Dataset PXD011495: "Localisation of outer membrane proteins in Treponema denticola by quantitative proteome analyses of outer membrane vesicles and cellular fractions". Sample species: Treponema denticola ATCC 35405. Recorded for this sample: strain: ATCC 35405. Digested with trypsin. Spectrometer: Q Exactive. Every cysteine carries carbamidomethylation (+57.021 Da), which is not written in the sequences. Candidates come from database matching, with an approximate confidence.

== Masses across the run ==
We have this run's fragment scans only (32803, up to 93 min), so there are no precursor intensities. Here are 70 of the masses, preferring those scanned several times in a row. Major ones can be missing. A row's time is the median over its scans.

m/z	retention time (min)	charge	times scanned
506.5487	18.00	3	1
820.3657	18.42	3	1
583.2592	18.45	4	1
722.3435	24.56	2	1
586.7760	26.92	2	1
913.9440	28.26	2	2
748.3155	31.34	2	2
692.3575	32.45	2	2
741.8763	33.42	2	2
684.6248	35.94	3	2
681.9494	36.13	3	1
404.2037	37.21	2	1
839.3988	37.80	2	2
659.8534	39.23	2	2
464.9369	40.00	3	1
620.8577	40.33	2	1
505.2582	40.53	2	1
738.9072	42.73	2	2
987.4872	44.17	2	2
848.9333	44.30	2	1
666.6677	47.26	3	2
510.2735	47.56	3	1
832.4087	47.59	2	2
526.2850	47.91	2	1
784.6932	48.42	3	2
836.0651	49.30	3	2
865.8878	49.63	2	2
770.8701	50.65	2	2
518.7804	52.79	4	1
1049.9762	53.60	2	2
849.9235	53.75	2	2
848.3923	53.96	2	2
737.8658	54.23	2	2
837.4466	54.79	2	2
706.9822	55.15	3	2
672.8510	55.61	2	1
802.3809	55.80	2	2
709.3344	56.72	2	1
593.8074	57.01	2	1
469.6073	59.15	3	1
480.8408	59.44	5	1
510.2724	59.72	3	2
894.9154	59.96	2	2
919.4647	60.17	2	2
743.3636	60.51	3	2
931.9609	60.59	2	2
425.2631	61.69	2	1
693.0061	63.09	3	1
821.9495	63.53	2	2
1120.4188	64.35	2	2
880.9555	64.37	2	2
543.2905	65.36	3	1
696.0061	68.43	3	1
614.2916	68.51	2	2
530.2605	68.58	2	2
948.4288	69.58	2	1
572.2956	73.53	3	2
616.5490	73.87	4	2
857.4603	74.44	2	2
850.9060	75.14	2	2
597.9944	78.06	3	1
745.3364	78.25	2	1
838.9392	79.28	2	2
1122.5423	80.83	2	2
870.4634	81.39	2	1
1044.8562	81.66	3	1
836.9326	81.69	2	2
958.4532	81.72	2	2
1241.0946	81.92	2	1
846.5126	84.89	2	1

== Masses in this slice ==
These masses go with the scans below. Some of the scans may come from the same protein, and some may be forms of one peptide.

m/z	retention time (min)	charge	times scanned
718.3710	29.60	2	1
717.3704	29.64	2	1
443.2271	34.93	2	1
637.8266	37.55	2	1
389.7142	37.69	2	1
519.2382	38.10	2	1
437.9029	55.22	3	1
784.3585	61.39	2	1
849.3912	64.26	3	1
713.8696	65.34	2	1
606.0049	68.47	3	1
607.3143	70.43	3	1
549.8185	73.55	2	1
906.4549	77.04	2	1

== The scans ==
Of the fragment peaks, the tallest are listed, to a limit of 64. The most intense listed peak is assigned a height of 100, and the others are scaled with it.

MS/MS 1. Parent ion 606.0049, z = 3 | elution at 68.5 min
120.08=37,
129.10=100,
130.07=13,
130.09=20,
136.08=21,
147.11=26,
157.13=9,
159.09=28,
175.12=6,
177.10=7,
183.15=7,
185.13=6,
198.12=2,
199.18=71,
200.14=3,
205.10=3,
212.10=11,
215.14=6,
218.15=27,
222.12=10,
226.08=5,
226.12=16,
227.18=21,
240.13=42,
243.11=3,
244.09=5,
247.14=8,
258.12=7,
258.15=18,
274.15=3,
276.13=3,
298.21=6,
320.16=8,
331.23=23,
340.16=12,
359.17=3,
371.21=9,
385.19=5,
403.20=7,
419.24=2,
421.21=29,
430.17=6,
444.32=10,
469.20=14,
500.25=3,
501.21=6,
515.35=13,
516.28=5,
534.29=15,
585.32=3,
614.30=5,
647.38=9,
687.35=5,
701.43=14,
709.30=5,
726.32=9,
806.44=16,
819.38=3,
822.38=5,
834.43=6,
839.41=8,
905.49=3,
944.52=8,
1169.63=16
Leading candidate: LLEKYPQNEWALLAK
Probability correct: 99%
What each peak is: 129.10 -> y1-H2O, 130.09 -> y1-NH3, 136.08 -> imm. Y, 147.11 -> y1, 159.09 -> imm. W, 199.18 -> a2, 200.14 -> y2-H2O, 218.15 -> y2, 227.18 -> b2, 298.21 -> internal ALL, 331.23 -> y3, 340.16 -> internal PQN, 371.21 -> internal WAL, 403.20 -> internal EKY-H2O, 421.21 -> internal EKY, 430.17 -> internal NEW, 444.32 -> y4, 469.20 -> internal PQNE, 500.25 -> internal EWAL, 501.21 -> internal NEWA, 515.35 -> y5, 534.29 -> internal LEKY, 585.32 -> y10 2+, 647.38 -> b5, 701.43 -> y6, 726.32 -> internal PQNEWA, 944.52 -> y8, 1169.63 -> y10

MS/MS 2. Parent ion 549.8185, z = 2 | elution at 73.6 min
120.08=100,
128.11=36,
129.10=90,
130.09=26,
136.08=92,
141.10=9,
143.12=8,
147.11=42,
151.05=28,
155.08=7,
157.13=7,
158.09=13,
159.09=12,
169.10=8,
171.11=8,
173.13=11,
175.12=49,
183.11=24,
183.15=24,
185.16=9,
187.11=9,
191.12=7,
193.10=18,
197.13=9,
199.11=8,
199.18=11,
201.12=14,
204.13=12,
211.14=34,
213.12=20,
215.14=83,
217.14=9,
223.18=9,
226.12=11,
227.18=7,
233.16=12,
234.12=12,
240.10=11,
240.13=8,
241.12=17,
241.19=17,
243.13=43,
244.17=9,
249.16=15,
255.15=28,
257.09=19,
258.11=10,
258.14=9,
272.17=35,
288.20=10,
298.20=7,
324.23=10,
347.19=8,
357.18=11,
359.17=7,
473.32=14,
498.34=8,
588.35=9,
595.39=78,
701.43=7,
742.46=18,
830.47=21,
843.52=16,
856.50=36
Leading candidate: VE(+14.02)NFPLIPR
Probability correct: 90%
What each peak is: 120.08 -> imm. F, 158.09 -> y1-NH3, 175.12 -> y1, 215.14 -> a2, 243.13 -> b2, 255.15 -> y2-NH3, 272.17 -> y2, 298.20 -> y5 2+, 324.23 -> internal PLI, 357.18 -> b3, 359.17 -> internal NFP, 498.34 -> y4, 595.39 -> y5, 742.46 -> y6, 856.50 -> y7

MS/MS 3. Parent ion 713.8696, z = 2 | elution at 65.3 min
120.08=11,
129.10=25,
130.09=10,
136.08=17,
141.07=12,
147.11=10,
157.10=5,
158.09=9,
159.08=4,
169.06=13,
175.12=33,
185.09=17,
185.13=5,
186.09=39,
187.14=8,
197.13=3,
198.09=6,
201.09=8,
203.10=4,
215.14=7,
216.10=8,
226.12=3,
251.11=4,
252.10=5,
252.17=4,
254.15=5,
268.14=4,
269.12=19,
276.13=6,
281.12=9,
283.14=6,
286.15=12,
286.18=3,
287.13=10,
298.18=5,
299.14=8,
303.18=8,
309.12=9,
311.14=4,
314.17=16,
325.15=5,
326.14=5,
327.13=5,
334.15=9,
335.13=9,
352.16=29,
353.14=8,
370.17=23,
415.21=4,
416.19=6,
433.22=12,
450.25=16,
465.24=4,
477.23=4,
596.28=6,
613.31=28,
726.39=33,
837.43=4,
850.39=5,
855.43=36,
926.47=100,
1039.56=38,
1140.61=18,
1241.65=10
Leading candidate: ANTTIAEIYFQR
Probability correct: 99%
What each peak is: 120.08 -> imm. F, 136.08 -> imm. Y, 158.09 -> a2, 169.06 -> b2-NH3, 175.12 -> y1, 185.09 -> internal TT-H2O, 185.13 -> internal IA, 186.09 -> b2, 187.14 -> internal TI-CO, 197.13 -> internal TI-H2O, 198.09 -> internal NT-H2O, 201.09 -> internal AE, 203.10 -> internal TT, 215.14 -> internal TI, 216.10 -> internal NT, 269.12 -> b3-H2O, 276.13 -> internal FQ, 283.14 -> internal YF-CO, 286.15 -> y2-NH3, 286.18 -> internal TIA, 287.13 -> b3, 303.18 -> y2, 311.14 -> internal YF, 314.17 -> internal IAE, 370.17 -> b4-H2O, 433.22 -> y3-NH3, 450.25 -> y3, 477.23 -> internal AEIY, 596.28 -> y4-NH3, 613.31 -> y4, 726.39 -> y5, 837.43 -> y6-H2O, 855.43 -> y6, 926.47 -> y7, 1039.56 -> y8, 1140.61 -> y9, 1241.65 -> y10

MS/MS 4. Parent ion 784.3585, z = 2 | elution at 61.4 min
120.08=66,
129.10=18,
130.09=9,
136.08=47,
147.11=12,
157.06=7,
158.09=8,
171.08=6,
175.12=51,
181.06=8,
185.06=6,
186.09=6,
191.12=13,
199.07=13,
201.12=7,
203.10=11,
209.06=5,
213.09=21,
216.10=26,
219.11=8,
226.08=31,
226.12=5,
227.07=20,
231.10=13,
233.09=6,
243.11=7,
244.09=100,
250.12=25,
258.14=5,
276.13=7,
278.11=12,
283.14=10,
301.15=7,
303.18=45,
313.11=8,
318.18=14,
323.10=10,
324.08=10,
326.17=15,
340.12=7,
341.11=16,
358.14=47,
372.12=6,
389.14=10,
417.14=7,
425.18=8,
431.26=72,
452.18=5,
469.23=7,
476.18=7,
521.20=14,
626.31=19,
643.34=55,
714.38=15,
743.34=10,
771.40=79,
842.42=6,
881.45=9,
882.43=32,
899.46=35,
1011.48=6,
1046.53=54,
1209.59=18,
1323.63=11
Leading candidate: no peptide assigned

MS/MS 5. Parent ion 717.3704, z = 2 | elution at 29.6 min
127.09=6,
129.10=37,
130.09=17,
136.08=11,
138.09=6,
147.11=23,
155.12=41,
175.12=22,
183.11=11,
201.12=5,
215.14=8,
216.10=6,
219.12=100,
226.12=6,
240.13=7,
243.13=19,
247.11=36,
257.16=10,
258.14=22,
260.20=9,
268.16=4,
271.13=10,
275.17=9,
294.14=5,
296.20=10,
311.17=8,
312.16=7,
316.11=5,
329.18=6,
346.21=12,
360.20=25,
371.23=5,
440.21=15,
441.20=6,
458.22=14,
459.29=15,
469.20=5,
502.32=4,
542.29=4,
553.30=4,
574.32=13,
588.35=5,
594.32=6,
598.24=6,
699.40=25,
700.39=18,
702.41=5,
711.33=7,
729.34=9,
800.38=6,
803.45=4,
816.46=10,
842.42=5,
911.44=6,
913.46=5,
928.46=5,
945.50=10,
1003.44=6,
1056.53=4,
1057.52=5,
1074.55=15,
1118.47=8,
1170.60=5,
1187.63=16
Leading candidate: M(+15.99)VLEENKDLAQK
Probability correct: 99%
What each peak is: 129.10 -> y1-H2O, 130.09 -> y1-NH3, 147.11 -> y1, 183.11 -> b2-CH4SO, 215.14 -> internal LE-CO, 219.12 -> a2, 243.13 -> internal LE, 247.11 -> b2, 257.16 -> y2-H2O, 258.14 -> y2-NH3, 275.17 -> y2, 296.20 -> b3-CH4SO, 329.18 -> y3-NH3, 346.21 -> y3, 360.20 -> b3, 459.29 -> y4, 574.32 -> y5, 594.32 -> y10 2+, 702.41 -> y6, 816.46 -> y7, 911.44 -> b8-CH4SO, 945.50 -> y8, 1056.53 -> y9-H2O, 1057.52 -> y9-NH3, 1074.55 -> y9, 1170.60 -> y10-NH3, 1187.63 -> y10

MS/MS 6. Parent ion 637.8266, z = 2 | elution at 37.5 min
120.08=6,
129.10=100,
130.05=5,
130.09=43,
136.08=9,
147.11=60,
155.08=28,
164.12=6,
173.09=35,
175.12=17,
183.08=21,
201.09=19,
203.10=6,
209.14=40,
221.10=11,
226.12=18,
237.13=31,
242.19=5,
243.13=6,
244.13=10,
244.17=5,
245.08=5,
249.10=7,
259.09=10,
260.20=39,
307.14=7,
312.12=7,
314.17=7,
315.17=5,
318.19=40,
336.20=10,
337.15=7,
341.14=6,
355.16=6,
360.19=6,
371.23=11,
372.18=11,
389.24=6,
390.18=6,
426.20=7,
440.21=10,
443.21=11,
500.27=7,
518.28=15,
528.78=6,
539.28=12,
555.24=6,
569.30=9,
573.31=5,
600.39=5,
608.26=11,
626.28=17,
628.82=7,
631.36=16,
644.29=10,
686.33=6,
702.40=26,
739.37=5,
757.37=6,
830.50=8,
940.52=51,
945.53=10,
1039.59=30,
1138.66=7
Leading candidate: EAEDKAIEELK
Probability correct: 99%
What each peak is: 129.10 -> y1-H2O, 130.09 -> y1-NH3, 147.11 -> y1, 173.09 -> a2, 183.08 -> b2-H2O, 201.09 -> b2, 242.19 -> y2-H2O, 260.20 -> y2, 312.12 -> b3-H2O, 314.17 -> internal AIE, 315.17 -> internal DKA, 371.23 -> y3-H2O, 372.18 -> internal IEE, 389.24 -> y3, 443.21 -> internal AIEE, 500.27 -> y4-H2O, 518.28 -> y4, 528.78 -> y9-H2O 2+, 555.24 -> b5-H2O, 573.31 -> y10 2+, 626.28 -> b6-H2O, 628.82 -> p-H2O 2+, 631.36 -> y5, 644.29 -> b6, 702.40 -> y6, 739.37 -> b7-H2O, 757.37 -> b7, 830.50 -> y7, 945.53 -> y8
Likely also present: HVVPNEVVVQR (2+), giving 175.12 -> y1, 237.13 -> b2, 336.20 -> b3, 600.39 -> y5, 940.52 -> y8, 1039.59 -> y9, 1138.66 -> y10

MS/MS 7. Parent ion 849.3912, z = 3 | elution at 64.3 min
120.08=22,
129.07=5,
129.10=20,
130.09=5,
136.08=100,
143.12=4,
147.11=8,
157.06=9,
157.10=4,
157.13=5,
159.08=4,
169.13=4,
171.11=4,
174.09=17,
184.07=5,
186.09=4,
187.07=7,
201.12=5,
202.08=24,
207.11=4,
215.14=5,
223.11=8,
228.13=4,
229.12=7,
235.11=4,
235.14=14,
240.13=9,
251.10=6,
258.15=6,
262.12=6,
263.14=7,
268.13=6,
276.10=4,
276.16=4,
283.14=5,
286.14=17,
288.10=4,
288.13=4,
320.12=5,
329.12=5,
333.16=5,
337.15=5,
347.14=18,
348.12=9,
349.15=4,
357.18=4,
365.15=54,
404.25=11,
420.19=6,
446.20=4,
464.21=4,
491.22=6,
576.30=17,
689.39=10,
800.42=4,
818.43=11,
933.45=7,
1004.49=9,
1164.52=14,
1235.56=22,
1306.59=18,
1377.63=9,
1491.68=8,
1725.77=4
Leading candidate: NSYVEGVASFNAAACADELGDKEK picked at isotope +1
Probability correct: 99%
What each peak is: 120.08 -> imm. F, 129.10 -> y1-H2O, 130.09 -> y1-NH3, 136.08 -> imm. Y, 143.12 -> internal VA-CO, 147.11 -> y1, 157.10 -> internal GV, 159.08 -> internal AS, 171.11 -> internal VA, 174.09 -> a2, 184.07 -> b2-H2O, 186.09 -> internal NA, 187.07 -> internal EG, 201.12 -> internal VE-CO, 202.08 -> b2, 207.11 -> internal SF-CO, 223.11 -> internal SY-CO, 228.13 -> internal GVA, 229.12 -> internal VE, 235.11 -> internal SF, 235.14 -> internal YV-CO, 251.10 -> internal SY, 258.15 -> y2-H2O, 262.12 -> internal FN, 263.14 -> internal YV, 268.13 -> internal VEG-H2O, 276.16 -> y2, 286.14 -> internal VEG, 333.16 -> internal FNA, 337.15 -> a3, 347.14 -> b3-H2O, 348.12 -> b3-NH3, 357.18 -> internal EGVA, 365.15 -> b3, 404.25 -> y3, 420.19 -> internal ASFN, 446.20 -> b4-H2O, 464.21 -> b4, 576.30 -> y5, 689.39 -> y6, 800.42 -> y7-H2O, 818.43 -> y7, 933.45 -> y8, 1004.49 -> y9, 1164.52 -> y10, 1235.56 -> y11, 1306.59 -> y12, 1377.63 -> y13, 1491.68 -> y14, 1725.77 -> y16

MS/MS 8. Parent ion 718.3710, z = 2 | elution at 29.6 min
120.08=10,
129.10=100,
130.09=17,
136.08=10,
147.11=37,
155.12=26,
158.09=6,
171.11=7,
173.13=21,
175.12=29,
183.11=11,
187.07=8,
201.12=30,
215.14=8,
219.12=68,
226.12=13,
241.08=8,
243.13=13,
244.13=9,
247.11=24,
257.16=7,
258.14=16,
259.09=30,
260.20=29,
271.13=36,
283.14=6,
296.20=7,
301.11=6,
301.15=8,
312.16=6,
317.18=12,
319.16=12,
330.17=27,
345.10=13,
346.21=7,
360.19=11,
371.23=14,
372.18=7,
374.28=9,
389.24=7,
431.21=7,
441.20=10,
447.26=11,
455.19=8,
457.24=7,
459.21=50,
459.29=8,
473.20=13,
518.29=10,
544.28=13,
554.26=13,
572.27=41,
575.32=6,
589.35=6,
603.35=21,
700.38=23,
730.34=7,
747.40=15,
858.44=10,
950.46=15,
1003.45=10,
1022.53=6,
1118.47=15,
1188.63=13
Leading candidate: M(+15.99)VLEENKDLAQK picked at isotope +2
Probability correct: 70%
What each peak is: 129.10 -> y1-H2O, 130.09 -> y1-NH3, 147.11 -> y1, 183.11 -> b2-CH4SO, 219.12 -> a2, 247.11 -> b2, 257.16 -> y2-H2O, 258.14 -> y2-NH3, 296.20 -> b3-CH4SO, 346.21 -> y3, 360.19 -> b3, 459.29 -> y4

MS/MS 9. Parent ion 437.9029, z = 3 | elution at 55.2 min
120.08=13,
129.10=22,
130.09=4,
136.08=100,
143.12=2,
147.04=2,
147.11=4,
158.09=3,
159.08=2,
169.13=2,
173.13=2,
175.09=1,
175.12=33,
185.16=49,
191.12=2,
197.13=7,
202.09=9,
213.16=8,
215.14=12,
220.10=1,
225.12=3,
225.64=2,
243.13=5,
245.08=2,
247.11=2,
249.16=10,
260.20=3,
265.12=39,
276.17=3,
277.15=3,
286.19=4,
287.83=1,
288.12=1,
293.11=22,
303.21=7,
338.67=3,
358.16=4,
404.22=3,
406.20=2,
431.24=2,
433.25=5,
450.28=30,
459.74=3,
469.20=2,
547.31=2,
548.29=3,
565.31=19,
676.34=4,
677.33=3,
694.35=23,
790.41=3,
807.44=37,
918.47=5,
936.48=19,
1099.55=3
Leading candidate: VIYELEDFKR
Probability correct: 99%
What each peak is: 120.08 -> imm. F, 136.08 -> imm. Y, 158.09 -> y1-NH3, 175.12 -> y1, 185.16 -> a2, 213.16 -> b2, 215.14 -> internal EL-CO, 225.12 -> internal EL-H2O, 225.64 -> y3 2+, 243.13 -> internal EL, 245.08 -> internal ED, 249.16 -> internal IY-CO, 265.12 -> internal YE-CO, 276.17 -> internal FK, 277.15 -> internal IY, 286.19 -> y2-NH3, 293.11 -> internal YE, 303.21 -> y2, 338.67 -> y5-H2O 2+, 358.16 -> internal LED, 404.22 -> y6 2+, 406.20 -> internal IYE, 433.25 -> y3-NH3, 450.28 -> y3, 459.74 -> y7-H2O 2+, 548.29 -> y4-NH3, 565.31 -> y4, 676.34 -> y5-H2O, 694.35 -> y5, 790.41 -> y6-NH3, 807.44 -> y6, 918.47 -> y7-H2O, 936.48 -> y7, 1099.55 -> y8

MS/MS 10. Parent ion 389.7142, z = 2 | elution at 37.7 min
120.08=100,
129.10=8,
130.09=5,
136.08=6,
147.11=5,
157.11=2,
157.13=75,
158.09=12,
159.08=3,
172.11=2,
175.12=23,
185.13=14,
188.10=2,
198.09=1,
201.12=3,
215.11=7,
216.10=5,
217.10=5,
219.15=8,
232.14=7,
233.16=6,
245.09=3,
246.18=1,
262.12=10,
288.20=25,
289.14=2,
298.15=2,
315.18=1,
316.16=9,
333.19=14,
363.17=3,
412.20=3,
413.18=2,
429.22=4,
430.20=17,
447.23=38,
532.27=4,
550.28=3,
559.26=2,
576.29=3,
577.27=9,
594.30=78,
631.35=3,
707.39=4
Leading candidate: ALFNTGR
Probability correct: 99%
What each peak is: 120.08 -> imm. F, 157.13 -> a2, 158.09 -> y1-NH3, 159.08 -> internal TG, 175.12 -> y1, 185.13 -> b2, 188.10 -> internal NT-CO, 198.09 -> internal NT-H2O, 215.11 -> y2-NH3, 216.10 -> internal NT, 232.14 -> y2, 262.12 -> internal FN, 289.14 -> y5-NH3 2+, 315.18 -> y3-H2O, 316.16 -> y3-NH3, 333.19 -> y3, 363.17 -> internal FNT, 429.22 -> y4-H2O, 430.20 -> y4-NH3, 447.23 -> y4, 576.29 -> y5-H2O, 577.27 -> y5-NH3, 594.30 -> y5, 707.39 -> y6

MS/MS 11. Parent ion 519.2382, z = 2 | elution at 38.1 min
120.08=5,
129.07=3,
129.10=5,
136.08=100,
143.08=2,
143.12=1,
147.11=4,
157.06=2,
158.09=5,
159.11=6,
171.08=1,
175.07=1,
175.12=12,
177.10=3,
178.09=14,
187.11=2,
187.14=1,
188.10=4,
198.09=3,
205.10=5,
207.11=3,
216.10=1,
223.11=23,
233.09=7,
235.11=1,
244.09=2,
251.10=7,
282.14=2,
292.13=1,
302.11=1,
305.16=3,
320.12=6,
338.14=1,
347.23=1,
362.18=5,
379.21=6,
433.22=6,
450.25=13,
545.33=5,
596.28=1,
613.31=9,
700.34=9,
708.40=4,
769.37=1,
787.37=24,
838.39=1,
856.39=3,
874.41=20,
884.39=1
Leading candidate: YSSSYAGFR
Probability correct: 99%
What each peak is: 120.08 -> imm. F, 129.07 -> internal AG, 136.08 -> imm. Y, 157.06 -> internal SS-H2O, 158.09 -> y1-NH3, 175.07 -> internal SS, 175.12 -> y1, 177.10 -> internal GF-CO, 205.10 -> internal GF, 207.11 -> internal YA-CO, 223.11 -> a2, 233.09 -> b2-H2O, 235.11 -> internal YA, 251.10 -> b2, 292.13 -> internal YAG, 305.16 -> y2-NH3, 320.12 -> b3-H2O, 338.14 -> b3, 362.18 -> y3-NH3, 379.21 -> y3, 433.22 -> y4-NH3, 450.25 -> y4, 596.28 -> y5-NH3, 613.31 -> y5, 700.34 -> y6, 769.37 -> y7-H2O, 787.37 -> y7, 856.39 -> y8-H2O, 874.41 -> y8

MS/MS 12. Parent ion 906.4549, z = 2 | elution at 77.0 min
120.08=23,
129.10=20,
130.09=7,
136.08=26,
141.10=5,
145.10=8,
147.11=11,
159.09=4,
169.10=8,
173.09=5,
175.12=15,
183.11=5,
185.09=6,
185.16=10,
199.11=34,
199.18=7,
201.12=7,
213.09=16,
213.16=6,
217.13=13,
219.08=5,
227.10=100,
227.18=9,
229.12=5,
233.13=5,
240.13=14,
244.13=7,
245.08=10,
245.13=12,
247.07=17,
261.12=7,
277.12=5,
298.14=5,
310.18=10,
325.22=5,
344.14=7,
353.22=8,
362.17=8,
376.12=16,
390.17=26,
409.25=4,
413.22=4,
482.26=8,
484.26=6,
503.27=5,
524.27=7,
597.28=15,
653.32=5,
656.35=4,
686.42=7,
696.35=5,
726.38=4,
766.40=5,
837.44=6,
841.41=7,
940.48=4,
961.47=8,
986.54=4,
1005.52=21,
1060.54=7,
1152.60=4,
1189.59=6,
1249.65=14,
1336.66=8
Leading candidate: TAPEYPFPAALEDVYK picked at isotope +1
Probability correct: 90%
What each peak is: 120.08 -> imm. F, 129.10 -> y1-H2O, 130.09 -> y1-NH3, 136.08 -> imm. Y, 145.10 -> a2, 147.11 -> y1, 173.09 -> b2, 240.13 -> internal PAA, 298.14 -> internal APE, 310.18 -> y2, 344.14 -> internal EDV, 353.22 -> internal PAAL, 390.17 -> internal PEY, 409.25 -> y3, 413.22 -> internal PFPA, 482.26 -> internal PAALE, 484.26 -> internal PFPAA, 503.27 -> y9 2+, 524.27 -> y4, 653.32 -> y5, 766.40 -> y6, 837.44 -> y7, 1005.52 -> y9, 1152.60 -> y10, 1249.65 -> y11

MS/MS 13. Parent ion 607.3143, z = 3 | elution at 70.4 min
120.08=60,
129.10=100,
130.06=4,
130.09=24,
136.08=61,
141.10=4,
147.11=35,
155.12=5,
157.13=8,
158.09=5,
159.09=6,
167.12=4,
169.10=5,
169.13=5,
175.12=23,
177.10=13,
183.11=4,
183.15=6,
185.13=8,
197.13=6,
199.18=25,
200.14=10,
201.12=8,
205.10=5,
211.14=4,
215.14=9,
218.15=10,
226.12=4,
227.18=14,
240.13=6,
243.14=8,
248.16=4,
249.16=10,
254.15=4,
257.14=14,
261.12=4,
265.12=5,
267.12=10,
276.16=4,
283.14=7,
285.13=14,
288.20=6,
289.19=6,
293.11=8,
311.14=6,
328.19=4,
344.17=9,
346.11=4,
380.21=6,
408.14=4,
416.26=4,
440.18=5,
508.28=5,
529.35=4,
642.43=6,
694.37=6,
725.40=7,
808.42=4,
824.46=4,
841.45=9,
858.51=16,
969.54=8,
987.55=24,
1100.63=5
Leading candidate: KMYEDALKFYELAAK
Probability correct: 90%
What each peak is: 120.08 -> imm. F, 129.10 -> y1-H2O, 130.09 -> y1-NH3, 136.08 -> imm. Y, 147.11 -> y1, 200.14 -> y2-H2O, 201.12 -> y2-NH3, 218.15 -> y2, 289.19 -> y3, 408.14 -> internal YED, 440.18 -> internal FYE, 694.37 -> y6, 841.45 -> y7, 969.54 -> y8

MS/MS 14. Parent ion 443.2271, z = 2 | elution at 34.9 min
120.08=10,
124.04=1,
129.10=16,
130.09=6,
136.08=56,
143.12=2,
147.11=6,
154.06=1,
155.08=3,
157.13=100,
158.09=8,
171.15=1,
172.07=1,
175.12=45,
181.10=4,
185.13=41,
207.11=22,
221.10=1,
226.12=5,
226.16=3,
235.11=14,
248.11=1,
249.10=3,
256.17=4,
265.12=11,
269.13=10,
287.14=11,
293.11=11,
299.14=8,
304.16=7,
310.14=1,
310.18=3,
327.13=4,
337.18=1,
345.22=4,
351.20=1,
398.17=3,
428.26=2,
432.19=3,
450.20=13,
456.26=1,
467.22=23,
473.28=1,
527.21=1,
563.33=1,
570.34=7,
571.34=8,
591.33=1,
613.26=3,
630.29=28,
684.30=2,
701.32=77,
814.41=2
Leading candidate: ALAYYER
Probability correct: 99%
What each peak is: 136.08 -> imm. Y, 157.13 -> a2, 158.09 -> y1-NH3, 175.12 -> y1, 185.13 -> b2, 207.11 -> internal AY-CO, 235.11 -> internal AY, 256.17 -> b3, 265.12 -> internal YE-CO, 287.14 -> y2-NH3, 293.11 -> internal YE, 299.14 -> internal YY-CO, 304.16 -> y2, 327.13 -> internal YY, 398.17 -> internal AYY, 450.20 -> y3-NH3, 467.22 -> y3, 527.21 -> internal AYYE, 613.26 -> y4-NH3, 630.29 -> y4, 684.30 -> y5-NH3, 701.32 -> y5, 814.41 -> y6

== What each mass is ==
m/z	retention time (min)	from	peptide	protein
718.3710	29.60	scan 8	M(+15.99)VLEENKDLAQK picked at isotope +2 (uncertain)	TPR domain protein (Q73KY9), if the peptide is right
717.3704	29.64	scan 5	M(+15.99)VLEENKDLAQK	TPR domain protein (Q73KY9)
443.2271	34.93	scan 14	ALAYYER	TPR domain protein (Q73KY9)
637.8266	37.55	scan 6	EAEDKAIEELK	TPR domain protein (Q73KY9)
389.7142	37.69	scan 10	ALFNTGR	TPR domain protein (Q73KY9)
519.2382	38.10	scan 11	YSSSYAGFR	TPR domain protein (Q73KY9)
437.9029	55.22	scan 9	VIYELEDFKR	TPR domain protein (Q73KY9)
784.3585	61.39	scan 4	unknown	-
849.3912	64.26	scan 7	NSYVEGVASFNAAACADELGDKEK picked at isotope +1	TPR domain protein (Q73KY9)
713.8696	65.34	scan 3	ANTTIAEIYFQR	TPR domain protein (Q73KY9)
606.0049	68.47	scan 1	LLEKYPQNEWALLAK	TPR domain protein (Q73KY9)
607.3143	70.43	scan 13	KMYEDALKFYELAAK	TPR domain protein (Q73KY9)
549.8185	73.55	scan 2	VE(+14.02)NFPLIPR	TPR domain protein (Q73KY9)
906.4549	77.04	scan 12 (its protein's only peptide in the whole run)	TAPEYPFPAALEDVYK picked at isotope +1	Acetyl hydrolase, putative (Q73KF5) (rests on one peptide)

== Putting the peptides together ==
- Scans 1, 2, 3, 5, 6, 7, 9, 10, 11, 13 and 14: 11 peptides of TPR domain protein (TDE_2078, Q73KY9). These scans cover residues 1-12, 59-68, 94-104, 110-145, 149-179, 183-198 and 216-230 of its 242 residues. Scan 8 may belong here too.